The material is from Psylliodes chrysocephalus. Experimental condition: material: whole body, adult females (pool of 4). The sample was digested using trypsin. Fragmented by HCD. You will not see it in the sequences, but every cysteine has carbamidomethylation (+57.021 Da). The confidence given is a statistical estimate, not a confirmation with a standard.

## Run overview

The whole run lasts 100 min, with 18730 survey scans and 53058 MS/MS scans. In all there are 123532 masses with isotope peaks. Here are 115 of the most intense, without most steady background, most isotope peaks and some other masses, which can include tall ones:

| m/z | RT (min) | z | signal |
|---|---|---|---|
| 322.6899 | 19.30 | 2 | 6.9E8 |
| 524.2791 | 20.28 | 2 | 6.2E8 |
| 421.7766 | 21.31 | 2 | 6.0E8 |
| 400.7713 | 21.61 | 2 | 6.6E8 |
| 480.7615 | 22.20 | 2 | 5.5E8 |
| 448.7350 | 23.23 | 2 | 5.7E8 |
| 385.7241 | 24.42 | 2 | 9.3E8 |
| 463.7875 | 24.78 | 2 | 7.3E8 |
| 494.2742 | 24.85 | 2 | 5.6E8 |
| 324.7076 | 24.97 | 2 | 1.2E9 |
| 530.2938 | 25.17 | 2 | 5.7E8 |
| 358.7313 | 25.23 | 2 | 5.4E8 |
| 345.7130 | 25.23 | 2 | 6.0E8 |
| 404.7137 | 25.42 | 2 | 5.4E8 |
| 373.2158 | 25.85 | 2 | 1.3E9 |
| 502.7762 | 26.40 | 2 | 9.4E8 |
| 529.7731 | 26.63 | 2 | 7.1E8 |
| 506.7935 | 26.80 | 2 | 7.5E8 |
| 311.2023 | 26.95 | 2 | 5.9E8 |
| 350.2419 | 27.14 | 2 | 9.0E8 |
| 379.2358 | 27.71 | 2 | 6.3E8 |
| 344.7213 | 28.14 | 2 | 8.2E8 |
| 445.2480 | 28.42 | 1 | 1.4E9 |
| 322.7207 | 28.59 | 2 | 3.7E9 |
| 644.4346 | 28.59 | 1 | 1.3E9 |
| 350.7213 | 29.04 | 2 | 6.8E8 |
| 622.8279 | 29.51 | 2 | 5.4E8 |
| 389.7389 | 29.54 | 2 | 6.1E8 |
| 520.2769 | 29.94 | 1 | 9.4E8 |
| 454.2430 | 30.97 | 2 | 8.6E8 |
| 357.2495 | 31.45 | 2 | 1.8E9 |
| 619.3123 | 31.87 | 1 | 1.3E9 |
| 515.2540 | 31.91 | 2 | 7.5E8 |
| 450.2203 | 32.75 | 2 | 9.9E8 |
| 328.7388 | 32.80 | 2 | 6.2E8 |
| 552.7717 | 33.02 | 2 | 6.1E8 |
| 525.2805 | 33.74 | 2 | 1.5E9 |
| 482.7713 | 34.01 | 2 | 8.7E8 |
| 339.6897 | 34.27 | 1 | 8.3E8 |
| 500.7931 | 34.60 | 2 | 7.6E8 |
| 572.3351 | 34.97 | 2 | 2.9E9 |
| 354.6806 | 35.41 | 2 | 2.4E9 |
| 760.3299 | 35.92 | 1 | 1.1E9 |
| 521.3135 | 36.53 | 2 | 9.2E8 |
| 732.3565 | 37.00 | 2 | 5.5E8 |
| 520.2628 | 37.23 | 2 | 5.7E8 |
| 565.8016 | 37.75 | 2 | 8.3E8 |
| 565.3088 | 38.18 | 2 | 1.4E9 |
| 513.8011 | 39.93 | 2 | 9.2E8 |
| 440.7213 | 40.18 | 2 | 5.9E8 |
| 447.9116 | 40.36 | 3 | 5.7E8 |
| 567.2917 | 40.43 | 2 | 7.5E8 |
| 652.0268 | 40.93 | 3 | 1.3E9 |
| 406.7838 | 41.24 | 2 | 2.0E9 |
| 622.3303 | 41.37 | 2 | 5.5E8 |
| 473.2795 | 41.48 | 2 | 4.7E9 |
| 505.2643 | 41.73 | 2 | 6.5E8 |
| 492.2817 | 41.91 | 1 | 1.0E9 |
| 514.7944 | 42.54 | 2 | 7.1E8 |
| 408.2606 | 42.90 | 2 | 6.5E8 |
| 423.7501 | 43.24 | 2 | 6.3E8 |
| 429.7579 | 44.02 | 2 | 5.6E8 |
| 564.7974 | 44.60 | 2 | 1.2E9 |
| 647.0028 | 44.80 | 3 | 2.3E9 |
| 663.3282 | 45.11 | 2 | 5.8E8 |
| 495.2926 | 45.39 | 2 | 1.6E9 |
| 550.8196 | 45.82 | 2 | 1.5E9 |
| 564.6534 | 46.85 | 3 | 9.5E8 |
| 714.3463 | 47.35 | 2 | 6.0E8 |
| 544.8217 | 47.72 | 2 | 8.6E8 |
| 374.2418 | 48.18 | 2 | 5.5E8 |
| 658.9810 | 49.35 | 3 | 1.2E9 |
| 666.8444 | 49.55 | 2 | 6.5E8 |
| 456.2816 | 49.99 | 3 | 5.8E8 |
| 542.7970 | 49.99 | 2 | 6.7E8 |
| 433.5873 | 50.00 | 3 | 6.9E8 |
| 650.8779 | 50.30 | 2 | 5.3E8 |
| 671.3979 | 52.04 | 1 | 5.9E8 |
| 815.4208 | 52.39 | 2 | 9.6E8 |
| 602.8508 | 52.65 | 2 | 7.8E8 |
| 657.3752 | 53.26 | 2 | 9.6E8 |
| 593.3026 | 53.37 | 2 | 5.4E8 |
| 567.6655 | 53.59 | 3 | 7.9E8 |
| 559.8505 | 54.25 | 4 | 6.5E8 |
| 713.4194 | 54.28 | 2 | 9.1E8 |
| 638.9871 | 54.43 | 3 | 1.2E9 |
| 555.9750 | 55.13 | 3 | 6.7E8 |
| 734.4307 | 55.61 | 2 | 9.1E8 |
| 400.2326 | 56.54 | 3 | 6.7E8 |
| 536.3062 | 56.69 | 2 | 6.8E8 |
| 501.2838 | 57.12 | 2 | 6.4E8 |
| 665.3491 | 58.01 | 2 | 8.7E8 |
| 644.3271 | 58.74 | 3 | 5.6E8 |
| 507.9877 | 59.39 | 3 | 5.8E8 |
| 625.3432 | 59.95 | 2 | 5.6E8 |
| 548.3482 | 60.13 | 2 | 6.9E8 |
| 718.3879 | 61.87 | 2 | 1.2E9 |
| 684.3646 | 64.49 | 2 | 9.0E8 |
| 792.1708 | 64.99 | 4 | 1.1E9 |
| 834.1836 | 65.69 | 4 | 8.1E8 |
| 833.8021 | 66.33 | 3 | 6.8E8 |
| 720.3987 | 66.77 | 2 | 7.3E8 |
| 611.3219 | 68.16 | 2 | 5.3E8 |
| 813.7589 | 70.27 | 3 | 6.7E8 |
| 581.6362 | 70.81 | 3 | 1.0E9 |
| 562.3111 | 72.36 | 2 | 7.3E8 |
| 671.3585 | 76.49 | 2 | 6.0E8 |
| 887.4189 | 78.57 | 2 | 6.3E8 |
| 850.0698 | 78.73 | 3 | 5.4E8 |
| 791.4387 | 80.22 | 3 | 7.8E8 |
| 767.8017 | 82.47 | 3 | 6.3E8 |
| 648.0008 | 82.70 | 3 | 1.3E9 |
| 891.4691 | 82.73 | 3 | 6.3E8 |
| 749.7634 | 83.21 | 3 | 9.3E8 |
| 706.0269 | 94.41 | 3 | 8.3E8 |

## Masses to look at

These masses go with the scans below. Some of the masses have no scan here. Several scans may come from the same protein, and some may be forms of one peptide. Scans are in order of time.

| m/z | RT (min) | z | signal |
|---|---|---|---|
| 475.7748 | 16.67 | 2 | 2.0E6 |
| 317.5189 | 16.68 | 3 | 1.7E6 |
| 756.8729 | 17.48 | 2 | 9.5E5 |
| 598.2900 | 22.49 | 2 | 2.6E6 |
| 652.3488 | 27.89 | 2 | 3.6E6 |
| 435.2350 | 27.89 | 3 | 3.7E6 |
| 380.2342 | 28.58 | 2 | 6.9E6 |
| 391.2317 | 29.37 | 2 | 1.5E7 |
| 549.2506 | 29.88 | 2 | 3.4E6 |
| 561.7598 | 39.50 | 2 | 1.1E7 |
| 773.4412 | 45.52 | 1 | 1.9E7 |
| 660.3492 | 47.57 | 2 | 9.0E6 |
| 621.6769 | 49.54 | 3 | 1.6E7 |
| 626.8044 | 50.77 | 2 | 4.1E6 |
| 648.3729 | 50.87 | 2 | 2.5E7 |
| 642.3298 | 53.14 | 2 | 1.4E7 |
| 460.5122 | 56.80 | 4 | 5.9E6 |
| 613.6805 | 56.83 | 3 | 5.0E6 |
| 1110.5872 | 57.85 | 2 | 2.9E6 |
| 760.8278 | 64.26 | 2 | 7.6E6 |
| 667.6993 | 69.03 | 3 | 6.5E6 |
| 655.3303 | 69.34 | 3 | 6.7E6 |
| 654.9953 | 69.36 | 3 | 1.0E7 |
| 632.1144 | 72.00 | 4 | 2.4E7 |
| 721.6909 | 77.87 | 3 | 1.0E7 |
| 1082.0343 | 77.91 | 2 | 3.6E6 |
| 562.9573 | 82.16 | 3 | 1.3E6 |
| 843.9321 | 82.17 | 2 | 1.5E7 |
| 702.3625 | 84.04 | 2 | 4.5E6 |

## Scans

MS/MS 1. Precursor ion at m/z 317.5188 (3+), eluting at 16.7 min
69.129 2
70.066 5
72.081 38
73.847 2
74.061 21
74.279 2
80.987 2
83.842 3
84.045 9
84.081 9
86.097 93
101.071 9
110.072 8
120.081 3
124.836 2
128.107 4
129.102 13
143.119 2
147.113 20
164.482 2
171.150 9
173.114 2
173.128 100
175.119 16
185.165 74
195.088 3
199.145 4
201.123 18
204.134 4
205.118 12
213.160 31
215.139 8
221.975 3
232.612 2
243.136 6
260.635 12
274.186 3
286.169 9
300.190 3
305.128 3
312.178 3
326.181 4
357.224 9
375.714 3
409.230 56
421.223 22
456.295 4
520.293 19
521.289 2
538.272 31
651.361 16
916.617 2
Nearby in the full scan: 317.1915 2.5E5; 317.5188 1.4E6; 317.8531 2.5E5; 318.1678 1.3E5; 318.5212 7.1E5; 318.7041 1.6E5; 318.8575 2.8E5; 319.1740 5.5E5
What each peak is: 175.119 -> y1, 312.178 -> y2, 409.230 -> y3, 205.118 -> y3++, 538.272 -> y4, 651.361 -> y5, 326.181 -> y5++, 375.714 -> y6++, 201.123 -> b2, 300.190 -> b3, 260.635 -> y4-H2O++, 74.061 -> a1, 173.128 -> a2, 171.150 -> internal VV-CO, 185.165 -> internal VI-CO, 199.145 -> internal VV, 213.160 -> internal VI, 215.139 -> internal IE-CO, 243.136 -> internal IE, 70.066 -> P immonium, 72.081 -> V immonium, 84.045 -> E-H2O immonium, 86.097 -> L/I immonium, 110.072 -> H immonium
Candidate: TVVIEPHR
Confidence in the match: secure, 99%
Source protein: rRNA 2'-O-methyltransferase fibrillarin (PSYICH_LOCUS13095, A0A9P0D6I9)

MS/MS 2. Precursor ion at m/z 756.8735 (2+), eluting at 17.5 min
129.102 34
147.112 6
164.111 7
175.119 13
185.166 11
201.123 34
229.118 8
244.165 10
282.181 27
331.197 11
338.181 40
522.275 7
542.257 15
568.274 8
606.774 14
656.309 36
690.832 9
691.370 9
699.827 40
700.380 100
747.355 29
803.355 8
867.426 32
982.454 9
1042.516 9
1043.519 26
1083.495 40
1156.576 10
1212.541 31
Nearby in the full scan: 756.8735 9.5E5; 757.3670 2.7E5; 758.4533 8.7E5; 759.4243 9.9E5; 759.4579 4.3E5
What each peak is: 175.119 -> y1, 338.181 -> y2, 568.274 -> y4, 867.426 -> y7, 982.454 -> y8, 1083.495 -> y9, 542.257 -> y9++, 1212.541 -> y10, 606.774 -> y10++, 656.309 -> y11++, 699.827 -> y12++, 201.123 -> b2, 690.832 -> y12-H2O++, 282.181 -> b3-H2O, 747.355 -> p-H2O++, 229.118 -> internal VE
Candidate: ISVETDGNKTEYR at M+1
Confidence in the match: secure, 99%
Source protein: rRNA 2'-O-methyltransferase fibrillarin (PSYICH_LOCUS13095, A0A9P0D6I9)

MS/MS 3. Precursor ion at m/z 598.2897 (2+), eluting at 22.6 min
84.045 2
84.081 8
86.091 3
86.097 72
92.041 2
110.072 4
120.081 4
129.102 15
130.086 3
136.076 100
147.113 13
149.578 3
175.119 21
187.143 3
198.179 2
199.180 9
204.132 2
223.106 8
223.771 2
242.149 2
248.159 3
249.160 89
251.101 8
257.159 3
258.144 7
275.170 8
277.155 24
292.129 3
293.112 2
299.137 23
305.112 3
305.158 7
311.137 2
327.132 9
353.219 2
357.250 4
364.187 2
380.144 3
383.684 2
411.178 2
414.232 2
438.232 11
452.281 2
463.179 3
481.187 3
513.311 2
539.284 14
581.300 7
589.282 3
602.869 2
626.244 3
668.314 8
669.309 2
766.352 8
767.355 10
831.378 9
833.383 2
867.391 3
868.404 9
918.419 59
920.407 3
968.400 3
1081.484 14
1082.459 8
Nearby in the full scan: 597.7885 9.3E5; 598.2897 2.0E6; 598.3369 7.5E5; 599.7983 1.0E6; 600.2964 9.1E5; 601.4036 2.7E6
What each peak is: 147.113 -> y1, 275.170 -> y2, 438.232 -> y3, 539.284 -> y4, 668.314 -> y5, 831.378 -> y6, 918.419 -> y7, 1081.484 -> y8, 277.155 -> b2, 364.187 -> b3, 920.407 -> b7, 129.102 -> y1-H2O, 130.086 -> y1-NH3, 257.159 -> y2-H2O, 258.144 -> y2-NH3, 249.160 -> a2, 589.282 -> p-NH3++, 223.106 -> internal YS-CO, 251.101 -> internal YS, 292.129 -> internal YQ, 293.112 -> internal YE, 380.144 -> internal SYE, 84.045 -> E-H2O immonium, 84.081 -> K-NH3 immonium, 86.097 -> L/I immonium, 136.076 -> Y immonium
Candidate: IYSYETYQK at M+1
Confidence in the match: secure, 99%
Source protein: CHK kinase-like domain-containing protein (PSYICH_LOCUS396, A0A9P0G7F9)

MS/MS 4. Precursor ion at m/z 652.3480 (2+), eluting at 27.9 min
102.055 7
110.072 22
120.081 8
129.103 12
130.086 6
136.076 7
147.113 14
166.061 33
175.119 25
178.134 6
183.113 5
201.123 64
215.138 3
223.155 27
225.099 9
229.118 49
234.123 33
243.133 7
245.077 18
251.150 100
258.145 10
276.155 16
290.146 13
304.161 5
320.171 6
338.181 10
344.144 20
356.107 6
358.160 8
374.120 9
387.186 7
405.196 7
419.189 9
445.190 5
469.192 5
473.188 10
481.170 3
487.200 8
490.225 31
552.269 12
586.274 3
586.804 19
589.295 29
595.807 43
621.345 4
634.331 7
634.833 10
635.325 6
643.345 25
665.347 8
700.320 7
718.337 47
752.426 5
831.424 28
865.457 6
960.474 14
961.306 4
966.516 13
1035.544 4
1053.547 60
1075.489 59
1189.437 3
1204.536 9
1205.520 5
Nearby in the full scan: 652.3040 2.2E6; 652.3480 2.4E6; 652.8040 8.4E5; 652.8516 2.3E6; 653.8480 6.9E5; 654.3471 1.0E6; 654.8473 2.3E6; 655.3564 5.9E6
What each peak is: 147.113 -> y1, 276.155 -> y2, 405.196 -> y3, 552.269 -> y4, 665.347 -> y5, 865.457 -> y7, 966.516 -> y8, 1053.547 -> y9, 595.807 -> y10++, 251.150 -> b2, 338.181 -> b3, 320.171 -> b6++, 752.426 -> b7, 129.103 -> y1-H2O, 130.086 -> y1-NH3, 258.145 -> y2-H2O, 387.186 -> y3-H2O, 1035.544 -> y9-H2O, 586.804 -> y10-H2O++, 621.345 -> b6-H2O, 223.155 -> a2, 643.345 -> p-H2O++, 183.113 -> internal SI-H2O, 201.123 -> internal SI, 225.099 -> internal HS, 102.055 -> E immonium, 110.072 -> H immonium, 120.081 -> F immonium
Candidate: LHSTSILFEEK
Confidence in the match: secure, 99%
Source protein: CHK kinase-like domain-containing protein (PSYICH_LOCUS396, A0A9P0G7F9)

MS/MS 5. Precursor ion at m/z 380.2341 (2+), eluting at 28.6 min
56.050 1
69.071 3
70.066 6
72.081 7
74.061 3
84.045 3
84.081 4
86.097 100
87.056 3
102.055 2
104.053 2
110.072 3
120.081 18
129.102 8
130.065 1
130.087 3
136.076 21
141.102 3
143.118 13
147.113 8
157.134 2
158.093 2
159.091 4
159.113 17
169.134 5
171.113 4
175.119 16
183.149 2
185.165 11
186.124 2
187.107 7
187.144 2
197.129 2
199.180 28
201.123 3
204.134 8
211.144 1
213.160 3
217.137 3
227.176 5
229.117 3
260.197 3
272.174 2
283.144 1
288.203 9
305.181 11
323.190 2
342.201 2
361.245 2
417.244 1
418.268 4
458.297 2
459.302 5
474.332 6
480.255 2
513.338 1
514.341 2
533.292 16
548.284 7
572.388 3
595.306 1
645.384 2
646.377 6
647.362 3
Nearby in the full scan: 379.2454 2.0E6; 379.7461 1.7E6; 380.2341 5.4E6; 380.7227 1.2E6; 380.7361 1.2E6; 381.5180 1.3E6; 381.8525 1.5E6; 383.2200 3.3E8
What each peak is: 147.113 -> y1, 204.134 -> y2, 305.181 -> y3, 418.268 -> y4, 533.292 -> y5, 646.377 -> y6, 227.176 -> b2, 342.201 -> b3, 129.102 -> y1-H2O, 130.087 -> y1-NH3, 186.124 -> y2-H2O, 187.107 -> y2-NH3, 201.123 -> y4-NH3++, 199.180 -> a2, 229.117 -> internal LD, 74.061 -> T immonium, 84.081 -> K-NH3 immonium, 86.097 -> L/I immonium
Candidate: LLDITGK
Confidence in the match: uncertain, 50%
Alternatives: IIDITGK [uncertain, 50%]
I/L variants: identical fragment masses.
Source protein: Rheb (PSYICH_LOCUS4302, A0A9P0CSN5)

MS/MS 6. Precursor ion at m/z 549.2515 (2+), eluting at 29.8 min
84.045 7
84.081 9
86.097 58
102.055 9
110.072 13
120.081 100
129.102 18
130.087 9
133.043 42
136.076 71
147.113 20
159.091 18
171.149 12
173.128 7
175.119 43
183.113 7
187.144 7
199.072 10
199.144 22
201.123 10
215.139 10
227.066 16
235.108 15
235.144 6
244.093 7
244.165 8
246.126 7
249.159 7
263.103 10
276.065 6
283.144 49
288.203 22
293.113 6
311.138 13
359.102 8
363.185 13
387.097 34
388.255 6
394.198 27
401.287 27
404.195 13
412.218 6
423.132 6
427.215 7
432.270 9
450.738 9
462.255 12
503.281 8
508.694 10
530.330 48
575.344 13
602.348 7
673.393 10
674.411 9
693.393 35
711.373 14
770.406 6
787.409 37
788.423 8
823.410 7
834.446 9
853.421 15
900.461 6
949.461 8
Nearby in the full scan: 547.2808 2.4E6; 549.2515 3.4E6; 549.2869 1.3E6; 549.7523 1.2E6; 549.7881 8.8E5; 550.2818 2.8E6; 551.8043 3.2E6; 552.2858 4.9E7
What each peak is: 175.119 -> y1, 288.203 -> y2, 401.287 -> y3, 530.330 -> y4, 693.393 -> y5, 853.421 -> y6, 427.215 -> y6++, 227.066 -> b2-H2O, 387.097 -> b3-H2O, 102.055 -> a1, 84.045 -> E-H2O immonium, 86.097 -> L/I immonium, 133.043 -> C(cam) immonium, 136.076 -> Y immonium
Candidate: EDCYEIIR
Confidence in the match: secure, 99%
Source protein: CHK kinase-like domain-containing protein (PSYICH_LOCUS396, A0A9P0G7F9)

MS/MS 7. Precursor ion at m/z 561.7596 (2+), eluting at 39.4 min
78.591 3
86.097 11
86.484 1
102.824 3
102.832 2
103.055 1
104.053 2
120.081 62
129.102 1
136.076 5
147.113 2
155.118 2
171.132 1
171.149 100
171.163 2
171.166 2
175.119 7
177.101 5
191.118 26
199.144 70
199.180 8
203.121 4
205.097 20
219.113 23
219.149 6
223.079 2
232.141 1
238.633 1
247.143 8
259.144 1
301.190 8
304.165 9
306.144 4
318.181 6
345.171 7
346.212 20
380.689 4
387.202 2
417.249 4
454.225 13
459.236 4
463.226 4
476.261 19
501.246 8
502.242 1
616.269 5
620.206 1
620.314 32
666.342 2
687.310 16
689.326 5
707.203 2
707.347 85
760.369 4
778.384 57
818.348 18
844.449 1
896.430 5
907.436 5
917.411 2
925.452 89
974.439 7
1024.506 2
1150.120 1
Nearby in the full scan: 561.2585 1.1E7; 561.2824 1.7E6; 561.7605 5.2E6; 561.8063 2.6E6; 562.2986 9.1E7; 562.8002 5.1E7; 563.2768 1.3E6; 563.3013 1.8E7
What each peak is: 175.119 -> y1, 501.246 -> y3, 616.269 -> y4, 687.310 -> y5, 818.348 -> y6, 917.411 -> y7, 974.439 -> y8, 205.097 -> b2, 304.165 -> b3, 177.101 -> a2, 104.053 -> M immonium, 120.081 -> F immonium, 136.076 -> Y immonium
Candidate: FGVMADYYR at M+1
Confidence in the match: probable, 95%
Source protein: CHK kinase-like domain-containing protein (PSYICH_LOCUS396, A0A9P0G7F9)

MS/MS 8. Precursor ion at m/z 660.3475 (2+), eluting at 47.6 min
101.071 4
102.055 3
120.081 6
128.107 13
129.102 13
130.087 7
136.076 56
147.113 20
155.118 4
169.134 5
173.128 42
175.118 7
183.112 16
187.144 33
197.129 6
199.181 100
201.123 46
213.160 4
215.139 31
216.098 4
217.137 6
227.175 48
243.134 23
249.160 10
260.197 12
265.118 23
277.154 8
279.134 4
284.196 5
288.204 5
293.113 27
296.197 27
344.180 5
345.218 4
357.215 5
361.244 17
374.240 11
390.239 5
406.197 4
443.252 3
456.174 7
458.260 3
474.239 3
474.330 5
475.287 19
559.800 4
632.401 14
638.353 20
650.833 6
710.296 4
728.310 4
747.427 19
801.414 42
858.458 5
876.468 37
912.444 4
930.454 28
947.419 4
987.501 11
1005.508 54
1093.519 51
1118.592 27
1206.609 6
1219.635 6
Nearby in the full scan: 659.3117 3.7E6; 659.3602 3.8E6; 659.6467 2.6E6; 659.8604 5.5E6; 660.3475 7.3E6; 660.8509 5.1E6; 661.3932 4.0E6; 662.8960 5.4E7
What each peak is: 147.113 -> y1, 260.197 -> y2, 374.240 -> y3, 475.287 -> y4, 638.353 -> y5, 801.414 -> y6, 930.454 -> y7, 1093.519 -> y8, 1206.609 -> y9, 227.175 -> b2, 390.239 -> b3, 129.102 -> y1-H2O, 130.087 -> y1-NH3, 357.215 -> y3-NH3, 458.260 -> y4-NH3, 912.444 -> y7-H2O, 199.181 -> a2, 216.098 -> internal TN, 249.160 -> internal LY-CO, 265.118 -> internal YT, 277.154 -> internal LY, 293.113 -> internal YE, 406.197 -> internal LYE, 456.174 -> internal YEY, 102.055 -> E immonium, 136.076 -> Y immonium
Candidate: LLYEYYTNLK
Confidence in the match: secure, 99%
Source protein: CHK kinase-like domain-containing protein (PSYICH_LOCUS396, A0A9P0G7F9)
Probably mixed in: VTIEEDGTITIK (2+, m/z 659.86): 201.123 -> b2, 361.244 -> y3, 443.252 -> b4, 474.330 -> y4, 632.401 -> y6, 747.427 -> y7, 876.468 -> y8, 1005.508 -> y9, 1118.592 -> y10, 1219.635 -> y11

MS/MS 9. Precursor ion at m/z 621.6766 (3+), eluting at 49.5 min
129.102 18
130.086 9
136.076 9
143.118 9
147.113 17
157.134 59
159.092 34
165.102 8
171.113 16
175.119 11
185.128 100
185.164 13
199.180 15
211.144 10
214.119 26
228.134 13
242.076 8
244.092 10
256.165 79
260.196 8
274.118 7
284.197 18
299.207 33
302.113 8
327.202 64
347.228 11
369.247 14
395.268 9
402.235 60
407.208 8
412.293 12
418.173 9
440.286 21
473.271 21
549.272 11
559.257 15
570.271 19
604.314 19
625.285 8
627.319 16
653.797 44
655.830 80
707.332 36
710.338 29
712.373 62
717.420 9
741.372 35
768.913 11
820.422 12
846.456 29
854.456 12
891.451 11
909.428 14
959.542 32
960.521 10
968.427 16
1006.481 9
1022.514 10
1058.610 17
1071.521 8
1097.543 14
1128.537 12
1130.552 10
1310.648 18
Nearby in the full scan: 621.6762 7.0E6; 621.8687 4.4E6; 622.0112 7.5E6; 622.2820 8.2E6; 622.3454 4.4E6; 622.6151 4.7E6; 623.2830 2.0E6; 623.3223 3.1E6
What each peak is: 147.113 -> y1, 402.235 -> y4, 473.271 -> y5, 604.314 -> y6, 741.372 -> y7, 854.456 -> y8, 1097.543 -> y10, 549.272 -> y10++, 627.319 -> y12++, 1310.648 -> y13, 655.830 -> y13++, 712.373 -> y14++, 768.913 -> y15++, 185.128 -> b2, 256.165 -> b3, 327.202 -> b4, 440.286 -> b5, 129.102 -> y1-H2O, 130.086 -> y1-NH3, 228.134 -> y5-H2O++, 157.134 -> a2, 299.207 -> a4, 412.293 -> a5, 143.118 -> internal LG-CO, 171.113 -> internal LG, 214.119 -> internal AAA, 244.092 -> internal DQ, 284.197 -> internal ILG, 369.247 -> internal AAIL
Candidate: LAAAILGGVDQIHMAPGTK
Confidence in the match: secure, 99%
Source protein: rRNA 2'-O-methyltransferase fibrillarin (PSYICH_LOCUS13095, A0A9P0D6I9)
Probably mixed in: GSDWLGDQDAIHYMTR (3+, m/z 622.28): 175.119 -> y1, 407.208 -> y3, 570.271 -> y4, 707.332 -> y5, 891.451 -> y7, 1006.481 -> y8

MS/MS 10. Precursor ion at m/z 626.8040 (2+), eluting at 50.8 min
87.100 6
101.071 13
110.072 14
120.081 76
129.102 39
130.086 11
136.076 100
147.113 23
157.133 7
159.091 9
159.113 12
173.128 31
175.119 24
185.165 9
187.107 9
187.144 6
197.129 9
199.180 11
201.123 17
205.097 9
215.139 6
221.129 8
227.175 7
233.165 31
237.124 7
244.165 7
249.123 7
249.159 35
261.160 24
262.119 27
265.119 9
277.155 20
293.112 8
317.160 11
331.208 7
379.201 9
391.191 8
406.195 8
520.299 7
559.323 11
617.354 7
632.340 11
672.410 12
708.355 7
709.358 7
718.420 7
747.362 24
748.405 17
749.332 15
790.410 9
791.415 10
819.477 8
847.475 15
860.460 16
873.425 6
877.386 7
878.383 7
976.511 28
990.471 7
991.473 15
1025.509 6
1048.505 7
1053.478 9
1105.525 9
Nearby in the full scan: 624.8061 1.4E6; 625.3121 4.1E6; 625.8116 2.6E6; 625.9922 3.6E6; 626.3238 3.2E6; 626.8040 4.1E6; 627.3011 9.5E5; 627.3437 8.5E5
What each peak is: 175.119 -> y1, 391.191 -> y3, 632.340 -> y5, 747.362 -> y6, 860.460 -> y7, 991.473 -> y8, 1048.505 -> y9, 1105.525 -> y10, 205.097 -> b2, 262.119 -> b3, 749.332 -> b7, 101.071 -> Q immonium, 120.081 -> F immonium
Candidate: FGGMLDQLTDR
Confidence in the match: secure, 99%
Source protein: CDP-diacylglycerol--inositol 3-phosphatidyltransferase (PSYICH_LOCUS12117, A0A9P0D4W2)
Probably mixed in: IYEVMETIVR (2+, m/z 626.83): 277.155 -> b2, 406.195 -> b3, 748.405 -> y6, 847.475 -> y7, 976.511 -> y8

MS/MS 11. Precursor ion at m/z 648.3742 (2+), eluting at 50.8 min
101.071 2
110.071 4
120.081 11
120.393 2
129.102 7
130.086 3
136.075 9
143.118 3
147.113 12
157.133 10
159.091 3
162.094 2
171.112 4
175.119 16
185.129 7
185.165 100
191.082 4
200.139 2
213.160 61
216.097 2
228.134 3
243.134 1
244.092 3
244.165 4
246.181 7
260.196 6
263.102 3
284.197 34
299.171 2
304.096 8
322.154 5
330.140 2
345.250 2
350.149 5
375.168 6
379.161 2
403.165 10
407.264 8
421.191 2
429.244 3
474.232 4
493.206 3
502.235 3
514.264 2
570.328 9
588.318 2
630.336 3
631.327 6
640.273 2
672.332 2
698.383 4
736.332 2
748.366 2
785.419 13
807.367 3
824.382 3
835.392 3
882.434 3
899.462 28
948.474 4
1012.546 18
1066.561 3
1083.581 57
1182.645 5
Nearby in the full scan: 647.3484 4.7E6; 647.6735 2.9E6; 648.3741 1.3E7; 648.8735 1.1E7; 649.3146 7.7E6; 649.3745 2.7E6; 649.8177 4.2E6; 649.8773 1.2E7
What each peak is: 147.113 -> y1, 260.196 -> y2, 407.264 -> y3, 570.328 -> y4, 698.383 -> y5, 785.419 -> y6, 899.462 -> y7, 1012.546 -> y8, 1083.581 -> y9, 1182.645 -> y10, 213.160 -> b2, 284.197 -> b3, 129.102 -> y1-H2O, 130.086 -> y1-NH3, 882.434 -> y7-NH3, 1066.561 -> y9-NH3, 185.165 -> a2, 143.118 -> internal VA-CO, 157.133 -> internal AL-CO, 171.112 -> internal VA, 185.129 -> internal AL, 200.139 -> internal LN-CO, 216.097 -> internal SQ, 228.134 -> internal LN, 299.171 -> internal ALN, 330.140 -> internal NSQ, 379.161 -> internal SQY, 493.206 -> internal NSQY, 101.071 -> Q immonium, 120.081 -> F immonium, 136.075 -> Y immonium
Candidate: IVALNSQYFLK
Confidence in the match: secure, 99%
Source protein: rRNA 2'-O-methyltransferase fibrillarin (PSYICH_LOCUS13095, A0A9P0D6I9)

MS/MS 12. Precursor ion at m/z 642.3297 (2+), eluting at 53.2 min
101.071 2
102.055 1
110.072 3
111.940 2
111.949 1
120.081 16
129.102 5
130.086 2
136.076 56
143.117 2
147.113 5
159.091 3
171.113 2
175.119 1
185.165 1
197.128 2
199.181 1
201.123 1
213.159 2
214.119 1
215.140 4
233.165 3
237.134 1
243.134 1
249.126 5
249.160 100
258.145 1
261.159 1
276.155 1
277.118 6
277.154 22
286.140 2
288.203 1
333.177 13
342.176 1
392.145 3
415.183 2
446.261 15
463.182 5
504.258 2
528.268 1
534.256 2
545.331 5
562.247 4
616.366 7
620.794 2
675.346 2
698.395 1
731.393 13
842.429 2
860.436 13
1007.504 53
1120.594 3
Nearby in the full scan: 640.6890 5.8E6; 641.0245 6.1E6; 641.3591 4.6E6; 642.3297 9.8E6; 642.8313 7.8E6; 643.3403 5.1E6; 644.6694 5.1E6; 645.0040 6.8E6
What each peak is: 147.113 -> y1, 276.155 -> y2, 333.177 -> y3, 446.261 -> y4, 545.331 -> y5, 616.366 -> y6, 731.393 -> y7, 860.436 -> y8, 1007.504 -> y9, 504.258 -> y9++, 1120.594 -> y10, 277.154 -> b2, 129.102 -> y1-H2O, 130.086 -> y1-NH3, 258.145 -> y2-H2O, 842.429 -> y8-H2O, 249.160 -> a2, 143.117 -> internal AV-CO, 171.113 -> internal AV, 185.165 -> internal VL-CO, 213.159 -> internal VL, 233.165 -> internal IF-CO, 261.159 -> internal IF, 277.118 -> internal FE, 286.140 -> internal DAV, 392.145 -> internal FED, 415.183 -> internal EDAV, 463.182 -> internal FEDA, 102.055 -> E immonium, 120.081 -> F immonium, 136.076 -> Y immonium
Candidate: YIFEDAVLGEK
Confidence in the match: secure, 99%
Source protein: CHK kinase-like domain-containing protein (PSYICH_LOCUS396, A0A9P0G7F9)

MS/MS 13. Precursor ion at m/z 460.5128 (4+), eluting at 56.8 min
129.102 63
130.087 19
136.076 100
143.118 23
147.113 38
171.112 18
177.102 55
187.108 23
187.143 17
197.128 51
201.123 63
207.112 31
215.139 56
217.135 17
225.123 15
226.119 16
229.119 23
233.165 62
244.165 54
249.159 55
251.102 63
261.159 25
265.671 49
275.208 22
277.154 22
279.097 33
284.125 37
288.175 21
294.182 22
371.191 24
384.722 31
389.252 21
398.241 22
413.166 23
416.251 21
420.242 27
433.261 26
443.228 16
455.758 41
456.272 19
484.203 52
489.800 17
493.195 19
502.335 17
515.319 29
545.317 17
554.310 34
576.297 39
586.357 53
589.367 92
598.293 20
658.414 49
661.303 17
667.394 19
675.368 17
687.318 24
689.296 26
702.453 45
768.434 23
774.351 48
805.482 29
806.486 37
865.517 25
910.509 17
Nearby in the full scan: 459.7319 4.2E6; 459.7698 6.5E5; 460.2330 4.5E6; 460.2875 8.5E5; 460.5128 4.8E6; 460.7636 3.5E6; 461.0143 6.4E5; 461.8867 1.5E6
What each peak is: 147.113 -> y1, 275.208 -> y2, 389.252 -> y3, 502.335 -> y4, 589.367 -> y5, 197.128 -> y5+++, 702.453 -> y6, 865.517 -> y7, 433.261 -> y7++, 489.800 -> y8++, 129.102 -> y1-H2O, 130.087 -> y1-NH3, 545.317 -> y9-H2O++, 136.076 -> Y immonium
Candidate: LKDVFEELYISLNKK
Confidence in the match: secure, 99%
Source protein: CHK kinase-like domain-containing protein (PSYICH_LOCUS396, A0A9P0G7F9)

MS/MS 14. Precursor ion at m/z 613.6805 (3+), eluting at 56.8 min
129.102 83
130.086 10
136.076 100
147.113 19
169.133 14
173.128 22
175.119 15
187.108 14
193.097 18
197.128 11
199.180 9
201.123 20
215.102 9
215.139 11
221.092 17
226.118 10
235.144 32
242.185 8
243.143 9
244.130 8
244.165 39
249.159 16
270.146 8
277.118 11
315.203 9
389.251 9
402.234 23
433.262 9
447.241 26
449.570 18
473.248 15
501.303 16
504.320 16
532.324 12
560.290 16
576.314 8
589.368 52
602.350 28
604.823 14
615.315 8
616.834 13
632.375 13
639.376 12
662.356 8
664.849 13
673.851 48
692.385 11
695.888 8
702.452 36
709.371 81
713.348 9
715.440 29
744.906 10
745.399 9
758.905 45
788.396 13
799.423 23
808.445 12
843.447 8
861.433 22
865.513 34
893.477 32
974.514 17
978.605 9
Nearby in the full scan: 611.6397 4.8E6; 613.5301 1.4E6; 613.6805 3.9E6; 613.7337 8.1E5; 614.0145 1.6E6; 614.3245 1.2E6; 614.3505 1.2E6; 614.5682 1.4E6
Same neutral mass as scan 13, in a different charge state and at about the same time. Shared peaks include scan 13's y1, y3, y5, y6, y7 and y7++.
What each peak is: 147.113 -> y1, 389.251 -> y3, 589.368 -> y5, 702.452 -> y6, 865.513 -> y7, 433.262 -> y7++, 978.605 -> y8, 692.385 -> y11++, 799.423 -> y13++, 242.185 -> b2, 861.433 -> b7, 974.514 -> b8, 129.102 -> y1-H2O, 130.086 -> y1-NH3, 560.290 -> b9-H2O++, 616.834 -> b10-H2O++, 136.076 -> Y immonium
Candidate: LKDVFEELYISLNKK
Confidence in the match: secure, 99%
Source protein: CHK kinase-like domain-containing protein (PSYICH_LOCUS396, A0A9P0G7F9)

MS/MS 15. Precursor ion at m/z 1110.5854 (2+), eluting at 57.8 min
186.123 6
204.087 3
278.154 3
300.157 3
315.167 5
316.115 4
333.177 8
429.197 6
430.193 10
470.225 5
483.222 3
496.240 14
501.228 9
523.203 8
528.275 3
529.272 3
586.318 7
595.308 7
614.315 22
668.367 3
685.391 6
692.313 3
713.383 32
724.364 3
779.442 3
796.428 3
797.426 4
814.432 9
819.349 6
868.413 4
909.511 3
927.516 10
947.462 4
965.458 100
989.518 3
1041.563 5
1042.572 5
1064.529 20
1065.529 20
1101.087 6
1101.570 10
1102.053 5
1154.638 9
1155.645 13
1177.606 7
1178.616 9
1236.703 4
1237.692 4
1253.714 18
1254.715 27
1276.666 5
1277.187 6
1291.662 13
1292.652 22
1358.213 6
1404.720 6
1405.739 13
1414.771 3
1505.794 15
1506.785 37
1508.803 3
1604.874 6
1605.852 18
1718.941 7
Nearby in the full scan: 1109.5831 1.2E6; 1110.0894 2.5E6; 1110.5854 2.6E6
What each peak is: 333.177 -> y3, 496.240 -> y4, 595.308 -> y5, 724.364 -> y6, 868.413 -> y8, 965.458 -> y9, 1064.529 -> y10, 1177.606 -> y11, 1291.662 -> y12, 1404.720 -> y13, 1505.794 -> y14, 1604.874 -> y15, 186.123 -> b2, 315.167 -> b3, 430.193 -> b4, 501.228 -> b5, 614.315 -> b6, 713.383 -> b7, 814.432 -> b8, 927.516 -> b9, 1041.563 -> b10, 1154.638 -> b11, 1253.714 -> b12, 947.462 -> y9-H2O, 483.222 -> b5-H2O, 796.428 -> b8-H2O, 909.511 -> b9-H2O, 1236.703 -> b12-NH3, 1605.852 -> b16-H2O, 586.318 -> a6, 685.391 -> a7, 1101.087 -> p-NH3++, 300.157 -> internal DAL, 316.115 -> internal EDA, 429.197 -> internal EDAL, 470.225 -> internal PGSEV, 797.426 -> b8-H2O M+1, 1042.572 -> b10 M+1, 1065.529 -> y10 M+1, 1155.645 -> b11 M+1, 1178.616 -> y11 M+1, 1254.715 -> b12 M+1, 1506.785 -> y14 M+1
Candidate: GKEDALVTLNLVPGSEVYGEK at M+2
Confidence in the match: secure, 99%
Source protein: rRNA 2'-O-methyltransferase fibrillarin (PSYICH_LOCUS13095, A0A9P0D6I9)

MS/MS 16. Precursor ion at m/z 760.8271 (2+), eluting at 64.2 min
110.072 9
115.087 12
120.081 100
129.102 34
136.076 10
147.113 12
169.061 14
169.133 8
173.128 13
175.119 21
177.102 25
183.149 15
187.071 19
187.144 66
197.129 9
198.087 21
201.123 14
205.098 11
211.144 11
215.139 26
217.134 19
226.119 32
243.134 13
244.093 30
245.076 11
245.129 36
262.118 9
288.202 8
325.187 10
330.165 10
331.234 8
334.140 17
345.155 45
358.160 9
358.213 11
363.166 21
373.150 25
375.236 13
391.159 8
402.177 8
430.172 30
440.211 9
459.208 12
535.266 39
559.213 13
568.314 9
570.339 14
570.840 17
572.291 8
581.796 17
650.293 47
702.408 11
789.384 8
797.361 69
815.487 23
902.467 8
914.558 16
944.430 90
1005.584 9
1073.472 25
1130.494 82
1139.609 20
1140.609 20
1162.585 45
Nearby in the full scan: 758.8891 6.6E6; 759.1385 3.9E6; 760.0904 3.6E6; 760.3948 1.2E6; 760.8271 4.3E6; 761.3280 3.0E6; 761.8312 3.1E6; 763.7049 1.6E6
What each peak is: 175.119 -> y1, 288.202 -> y2, 375.236 -> y3, 535.266 -> y4, 650.293 -> y5, 797.361 -> y6, 944.430 -> y7, 1073.472 -> y8, 1130.494 -> y9, 187.071 -> b2, 244.093 -> b3, 391.159 -> b4, 358.213 -> y3-NH3, 169.061 -> b2-H2O, 373.150 -> b4-H2O, 430.172 -> b5-H2O, 559.213 -> b6-H2O, 363.166 -> a4, 173.128 -> internal SL-CO, 177.102 -> internal GF-CO, 201.123 -> internal SL, 205.098 -> internal GF, 262.118 -> internal GGF, 334.140 -> internal FGE, 120.081 -> F immonium
Candidate: EGGFGEFFDCSLR
Confidence in the match: secure, 99%
Source protein: CHK kinase-like domain-containing protein (PSYICH_LOCUS396, A0A9P0G7F9)

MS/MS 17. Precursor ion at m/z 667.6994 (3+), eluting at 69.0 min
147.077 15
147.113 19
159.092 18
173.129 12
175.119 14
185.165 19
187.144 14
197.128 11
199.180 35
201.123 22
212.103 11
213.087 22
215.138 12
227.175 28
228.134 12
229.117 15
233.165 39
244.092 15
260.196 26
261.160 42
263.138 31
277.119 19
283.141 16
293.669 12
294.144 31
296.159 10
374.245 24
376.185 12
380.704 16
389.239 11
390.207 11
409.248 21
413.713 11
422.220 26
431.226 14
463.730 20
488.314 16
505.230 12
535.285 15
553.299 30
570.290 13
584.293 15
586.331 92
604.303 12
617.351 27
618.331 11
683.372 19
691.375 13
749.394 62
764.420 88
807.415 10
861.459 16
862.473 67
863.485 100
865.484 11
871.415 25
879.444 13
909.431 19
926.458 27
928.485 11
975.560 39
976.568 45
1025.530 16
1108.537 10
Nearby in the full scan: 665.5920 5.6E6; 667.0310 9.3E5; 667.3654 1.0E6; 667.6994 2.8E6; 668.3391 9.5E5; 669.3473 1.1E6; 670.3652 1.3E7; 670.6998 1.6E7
What each peak is: 175.119 -> y1, 586.331 -> y5, 293.669 -> y5++, 749.394 -> y6, 862.473 -> y7, 975.560 -> y8, 570.290 -> b5, 683.372 -> b6, 926.458 -> b8, 1025.530 -> b9, 296.159 -> b3-NH3, 909.431 -> b8-NH3, 976.568 -> y8 M+1
Candidate: QALQELNEVILYPNISR at M+1
Confidence in the match: secure, 99%
Source protein: CHK kinase-like domain-containing protein (PSYICH_LOCUS396, A0A9P0G7F9)

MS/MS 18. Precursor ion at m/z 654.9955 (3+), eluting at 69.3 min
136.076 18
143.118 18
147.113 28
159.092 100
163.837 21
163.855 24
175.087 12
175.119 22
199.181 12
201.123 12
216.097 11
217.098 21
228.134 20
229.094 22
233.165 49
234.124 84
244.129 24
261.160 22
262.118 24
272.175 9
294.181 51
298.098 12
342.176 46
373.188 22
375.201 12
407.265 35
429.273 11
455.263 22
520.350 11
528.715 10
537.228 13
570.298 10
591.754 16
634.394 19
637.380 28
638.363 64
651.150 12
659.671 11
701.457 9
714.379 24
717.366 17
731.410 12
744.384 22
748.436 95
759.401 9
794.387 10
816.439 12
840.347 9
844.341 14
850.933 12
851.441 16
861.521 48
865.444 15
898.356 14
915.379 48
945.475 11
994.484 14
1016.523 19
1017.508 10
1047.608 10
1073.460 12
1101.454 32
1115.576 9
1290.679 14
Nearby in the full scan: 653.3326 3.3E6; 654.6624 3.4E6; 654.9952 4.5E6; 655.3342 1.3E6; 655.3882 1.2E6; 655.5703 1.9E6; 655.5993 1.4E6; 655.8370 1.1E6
What each peak is: 147.113 -> y1, 294.181 -> y2, 407.265 -> y3, 520.350 -> y4, 634.394 -> y5, 748.436 -> y6, 861.521 -> y7, 1047.608 -> y8, 1290.679 -> y11, 714.379 -> y12++, 794.387 -> y13++, 850.933 -> y14++, 262.118 -> b2, 375.201 -> b3, 844.341 -> b7, 915.379 -> b8, 1101.454 -> b9, 731.410 -> y6-NH3, 898.356 -> b8-NH3, 234.124 -> a2, 1073.460 -> a9, 228.134 -> internal IN, 229.094 -> internal NN, 233.165 -> internal FL-CO, 261.160 -> internal FL, 298.098 -> internal CH, 342.176 -> internal INN, 455.263 -> internal INNI, 159.092 -> W immonium, 851.441 -> y14++ M+1
Candidate: NFLCHGDAWINNILFK at M+1
Confidence in the match: secure, 99%
Source protein: CHK kinase-like domain-containing protein (PSYICH_LOCUS396, A0A9P0G7F9)

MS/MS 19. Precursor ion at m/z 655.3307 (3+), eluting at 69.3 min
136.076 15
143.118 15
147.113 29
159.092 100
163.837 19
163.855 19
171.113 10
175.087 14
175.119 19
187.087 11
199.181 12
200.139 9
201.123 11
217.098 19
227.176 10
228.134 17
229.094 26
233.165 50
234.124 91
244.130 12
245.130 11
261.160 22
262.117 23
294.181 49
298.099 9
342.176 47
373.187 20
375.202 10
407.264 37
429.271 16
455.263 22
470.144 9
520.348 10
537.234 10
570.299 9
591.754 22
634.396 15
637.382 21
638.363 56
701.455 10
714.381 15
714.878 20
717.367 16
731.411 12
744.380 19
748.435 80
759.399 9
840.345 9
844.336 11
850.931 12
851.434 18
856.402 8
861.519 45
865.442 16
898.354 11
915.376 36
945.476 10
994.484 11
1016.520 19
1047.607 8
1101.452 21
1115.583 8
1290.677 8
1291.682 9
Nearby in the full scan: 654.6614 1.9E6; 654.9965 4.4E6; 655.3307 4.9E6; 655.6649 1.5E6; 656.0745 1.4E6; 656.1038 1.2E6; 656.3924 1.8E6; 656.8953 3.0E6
What each peak is: 147.113 -> y1, 294.181 -> y2, 407.264 -> y3, 520.348 -> y4, 634.396 -> y5, 748.435 -> y6, 861.519 -> y7, 1047.607 -> y8, 1290.677 -> y11, 714.381 -> y12++, 850.931 -> y14++, 262.117 -> b2, 375.202 -> b3, 844.336 -> b7, 915.376 -> b8, 1101.452 -> b9, 731.411 -> y6-NH3, 898.354 -> b8-NH3, 234.124 -> a2, 199.181 -> internal IL-CO, 200.139 -> internal IN-CO, 227.176 -> internal IL, 228.134 -> internal IN, 229.094 -> internal NN, 233.165 -> internal FL-CO, 261.160 -> internal FL, 342.176 -> internal INN, 455.263 -> internal INNI, 470.144 -> internal CHGD, 159.092 -> W immonium, 714.878 -> y12++ M+1, 851.434 -> y14++ M+1, 1291.682 -> y11 M+1
Candidate: NFLCHGDAWINNILFK at M+2
Confidence in the match: secure, 99%
Source protein: CHK kinase-like domain-containing protein (PSYICH_LOCUS396, A0A9P0G7F9)

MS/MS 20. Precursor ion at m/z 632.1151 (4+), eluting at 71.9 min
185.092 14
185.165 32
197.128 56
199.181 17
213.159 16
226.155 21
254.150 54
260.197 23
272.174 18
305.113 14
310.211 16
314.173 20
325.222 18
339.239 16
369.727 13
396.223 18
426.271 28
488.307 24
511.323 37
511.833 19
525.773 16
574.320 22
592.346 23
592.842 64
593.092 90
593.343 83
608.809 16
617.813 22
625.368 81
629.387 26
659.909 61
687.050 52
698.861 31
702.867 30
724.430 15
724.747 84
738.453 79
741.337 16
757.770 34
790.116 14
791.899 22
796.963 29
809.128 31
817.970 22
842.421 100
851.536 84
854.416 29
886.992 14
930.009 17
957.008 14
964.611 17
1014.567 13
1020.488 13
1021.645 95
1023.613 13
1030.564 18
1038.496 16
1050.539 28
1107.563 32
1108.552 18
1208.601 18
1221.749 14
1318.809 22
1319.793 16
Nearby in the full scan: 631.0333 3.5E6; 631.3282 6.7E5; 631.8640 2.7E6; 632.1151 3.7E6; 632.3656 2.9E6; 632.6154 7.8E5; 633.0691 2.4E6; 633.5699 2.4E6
What each peak is: nothing assigned
Candidate: no peptide assigned

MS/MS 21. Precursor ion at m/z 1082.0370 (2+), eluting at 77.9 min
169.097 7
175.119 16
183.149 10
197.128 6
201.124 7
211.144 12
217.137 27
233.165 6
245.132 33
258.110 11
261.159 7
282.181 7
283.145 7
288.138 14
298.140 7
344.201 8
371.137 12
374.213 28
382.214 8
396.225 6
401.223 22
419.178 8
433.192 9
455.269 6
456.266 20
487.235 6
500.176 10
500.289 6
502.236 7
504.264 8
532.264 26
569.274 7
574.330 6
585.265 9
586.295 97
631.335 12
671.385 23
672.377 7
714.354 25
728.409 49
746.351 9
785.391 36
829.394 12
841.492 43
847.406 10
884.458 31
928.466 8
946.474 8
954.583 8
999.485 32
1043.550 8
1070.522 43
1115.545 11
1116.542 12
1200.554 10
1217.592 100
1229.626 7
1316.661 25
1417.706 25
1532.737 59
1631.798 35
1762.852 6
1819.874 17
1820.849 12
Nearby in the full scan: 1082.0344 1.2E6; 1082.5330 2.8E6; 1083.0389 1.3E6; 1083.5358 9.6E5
What each peak is: 175.119 -> y1, 374.213 -> y3, 586.295 -> y5, 714.354 -> y6, 785.391 -> y7, 884.458 -> y8, 999.485 -> y9, 1070.522 -> y10, 1217.592 -> y11, 1316.661 -> y12, 1417.706 -> y13, 1532.737 -> y14, 1631.798 -> y15, 1762.852 -> y16, 1819.874 -> y17, 245.132 -> b2, 344.201 -> b3, 401.223 -> b4, 532.264 -> b5, 631.335 -> b6, 746.351 -> b7, 847.406 -> b8, 946.474 -> b9, 569.274 -> y5-NH3, 829.394 -> b8-H2O, 928.466 -> b9-H2O, 217.137 -> a2, 504.264 -> a5, 201.124 -> internal TV, 288.138 -> internal VGM, 396.225 -> internal VAQP
Candidate: MLVGMVDTVFADVAQPDQAR
Confidence in the match: secure, 99%
Source protein: rRNA 2'-O-methyltransferase fibrillarin (PSYICH_LOCUS13095, A0A9P0D6I9)

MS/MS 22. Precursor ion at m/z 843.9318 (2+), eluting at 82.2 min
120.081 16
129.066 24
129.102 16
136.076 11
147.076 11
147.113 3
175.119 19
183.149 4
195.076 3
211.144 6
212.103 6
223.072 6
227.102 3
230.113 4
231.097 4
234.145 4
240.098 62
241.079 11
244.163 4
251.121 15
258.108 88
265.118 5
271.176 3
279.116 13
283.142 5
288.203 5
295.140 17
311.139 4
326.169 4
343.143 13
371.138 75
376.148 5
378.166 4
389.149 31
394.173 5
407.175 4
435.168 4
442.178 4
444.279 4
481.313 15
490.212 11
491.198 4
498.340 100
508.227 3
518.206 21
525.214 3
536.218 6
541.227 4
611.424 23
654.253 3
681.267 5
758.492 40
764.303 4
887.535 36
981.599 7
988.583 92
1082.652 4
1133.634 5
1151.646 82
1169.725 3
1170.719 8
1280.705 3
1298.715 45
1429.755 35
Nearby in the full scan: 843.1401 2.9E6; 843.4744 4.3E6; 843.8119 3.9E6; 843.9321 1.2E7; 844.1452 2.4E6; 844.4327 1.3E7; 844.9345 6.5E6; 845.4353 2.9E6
What each peak is: 175.119 -> y1, 288.203 -> y2, 498.340 -> y4, 611.424 -> y5, 758.492 -> y6, 887.535 -> y7, 988.583 -> y8, 1151.646 -> y9, 1298.715 -> y10, 1429.755 -> y11, 258.108 -> b2, 389.149 -> b3, 536.218 -> b4, 271.176 -> y2-NH3, 481.313 -> y4-NH3, 1133.634 -> y9-H2O, 1280.705 -> y10-H2O, 240.098 -> b2-H2O, 241.079 -> b2-NH3, 371.138 -> b3-H2O, 518.206 -> b4-H2O, 681.267 -> b5-H2O, 230.113 -> a2, 183.149 -> internal IP-CO, 211.144 -> internal IP, 231.097 -> internal TE, 251.121 -> internal MF-CO, 265.118 -> internal YT, 279.116 -> internal MF, 283.142 -> internal FY-CO, 311.139 -> internal FY, 378.166 -> internal TEF, 407.175 -> internal QMF, 442.178 -> internal MFY, 541.227 -> internal FYTE, 120.081 -> F immonium, 136.076 -> Y immonium
Candidate: EQMFYTEFIPLLR
Confidence in the match: secure, 99%
Source protein: CHK kinase-like domain-containing protein (PSYICH_LOCUS396, A0A9P0G7F9)

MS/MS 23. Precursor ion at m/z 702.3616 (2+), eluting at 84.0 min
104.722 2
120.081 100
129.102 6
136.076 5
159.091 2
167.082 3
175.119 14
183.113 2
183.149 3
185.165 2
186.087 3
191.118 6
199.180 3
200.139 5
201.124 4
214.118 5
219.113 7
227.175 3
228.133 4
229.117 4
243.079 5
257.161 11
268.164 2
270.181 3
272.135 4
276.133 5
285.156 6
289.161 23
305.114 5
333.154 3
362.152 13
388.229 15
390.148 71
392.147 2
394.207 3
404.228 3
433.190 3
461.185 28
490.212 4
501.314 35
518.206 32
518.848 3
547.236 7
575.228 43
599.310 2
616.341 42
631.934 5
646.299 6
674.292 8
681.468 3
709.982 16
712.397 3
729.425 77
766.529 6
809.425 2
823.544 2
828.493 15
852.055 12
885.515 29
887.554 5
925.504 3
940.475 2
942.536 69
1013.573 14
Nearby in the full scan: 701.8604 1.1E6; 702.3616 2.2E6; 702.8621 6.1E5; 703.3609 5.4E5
What each peak is: nothing assigned
Candidate: no confident match

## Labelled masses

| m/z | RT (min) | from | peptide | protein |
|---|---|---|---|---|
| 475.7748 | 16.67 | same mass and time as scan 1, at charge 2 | TVVIEPHR | rRNA 2'-O-methyltransferase fibrillarin (A0A9P0D6I9) |
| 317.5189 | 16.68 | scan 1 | TVVIEPHR | rRNA 2'-O-methyltransferase fibrillarin (A0A9P0D6I9) |
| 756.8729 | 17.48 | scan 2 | ISVETDGNKTEYR at M+1 | rRNA 2'-O-methyltransferase fibrillarin (A0A9P0D6I9) |
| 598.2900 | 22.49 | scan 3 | IYSYETYQK at M+1 | CHK kinase-like domain-containing protein (A0A9P0G7F9) |
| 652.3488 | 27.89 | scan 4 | LHSTSILFEEK | CHK kinase-like domain-containing protein (A0A9P0G7F9) |
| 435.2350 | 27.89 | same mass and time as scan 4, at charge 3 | LHSTSILFEEK | CHK kinase-like domain-containing protein (A0A9P0G7F9) |
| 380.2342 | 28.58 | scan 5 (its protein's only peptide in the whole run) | LLDITGK (I or L uncertain) | Rheb (A0A9P0CSN5) (rests on one peptide) |
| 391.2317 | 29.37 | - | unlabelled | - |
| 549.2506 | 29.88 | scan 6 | EDCYEIIR | CHK kinase-like domain-containing protein (A0A9P0G7F9) |
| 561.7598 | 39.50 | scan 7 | FGVMADYYR at M+1 | CHK kinase-like domain-containing protein (A0A9P0G7F9) |
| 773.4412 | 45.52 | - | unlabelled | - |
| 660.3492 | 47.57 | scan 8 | LLYEYYTNLK | CHK kinase-like domain-containing protein (A0A9P0G7F9) |
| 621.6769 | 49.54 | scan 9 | LAAAILGGVDQIHMAPGTK | rRNA 2'-O-methyltransferase fibrillarin (A0A9P0D6I9) |
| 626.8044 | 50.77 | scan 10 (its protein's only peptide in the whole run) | FGGMLDQLTDR | CDP-diacylglycerol--inositol 3-phosphatidyltransferase (A0A9P0D4W2) (rests on one peptide) |
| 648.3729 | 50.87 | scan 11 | IVALNSQYFLK | rRNA 2'-O-methyltransferase fibrillarin (A0A9P0D6I9) |
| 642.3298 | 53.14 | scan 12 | YIFEDAVLGEK | CHK kinase-like domain-containing protein (A0A9P0G7F9) |
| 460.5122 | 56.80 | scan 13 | LKDVFEELYISLNKK | CHK kinase-like domain-containing protein (A0A9P0G7F9) |
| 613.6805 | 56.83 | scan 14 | LKDVFEELYISLNKK | CHK kinase-like domain-containing protein (A0A9P0G7F9) |
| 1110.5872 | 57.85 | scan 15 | GKEDALVTLNLVPGSEVYGEK at M+2 | rRNA 2'-O-methyltransferase fibrillarin (A0A9P0D6I9) |
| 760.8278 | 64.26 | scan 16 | EGGFGEFFDCSLR | CHK kinase-like domain-containing protein (A0A9P0G7F9) |
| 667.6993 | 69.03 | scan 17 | QALQELNEVILYPNISR at M+1 | CHK kinase-like domain-containing protein (A0A9P0G7F9) |
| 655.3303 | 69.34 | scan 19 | NFLCHGDAWINNILFK at M+2 | CHK kinase-like domain-containing protein (A0A9P0G7F9) |
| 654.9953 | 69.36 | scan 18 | NFLCHGDAWINNILFK at M+1 | CHK kinase-like domain-containing protein (A0A9P0G7F9) |
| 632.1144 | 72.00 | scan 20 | unlabelled | - |
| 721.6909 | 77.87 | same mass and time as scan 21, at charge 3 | MLVGMVDTVFADVAQPDQAR | rRNA 2'-O-methyltransferase fibrillarin (A0A9P0D6I9) |
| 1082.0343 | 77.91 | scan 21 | MLVGMVDTVFADVAQPDQAR | rRNA 2'-O-methyltransferase fibrillarin (A0A9P0D6I9) |
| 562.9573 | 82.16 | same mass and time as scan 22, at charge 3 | EQMFYTEFIPLLR | CHK kinase-like domain-containing protein (A0A9P0G7F9) |
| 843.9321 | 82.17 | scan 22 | EQMFYTEFIPLLR | CHK kinase-like domain-containing protein (A0A9P0G7F9) |
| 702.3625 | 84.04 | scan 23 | unlabelled | - |

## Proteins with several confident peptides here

- Scans 1, 2, 9, 11, 15 and 21: 6 peptides of rRNA 2'-O-methyltransferase fibrillarin (PSYICH_LOCUS13095, A0A9P0D6I9). These scans cover residues 101-108, 117-137, 139-151, 160-178 and 241-271 of its 335 residues.
- Scans 3, 4, 6, 7, 8, 12, 13, 14, 16, 17, 18, 19 and 22: 11 peptides of CHK kinase-like domain-containing protein (PSYICH_LOCUS396, A0A9P0G7F9). These scans cover residues 151-175, 197-205, 245-257, 313-323, 350-362, 406-421, 464-473, 486-494, 523-533 and 555-569 of its 569 residues.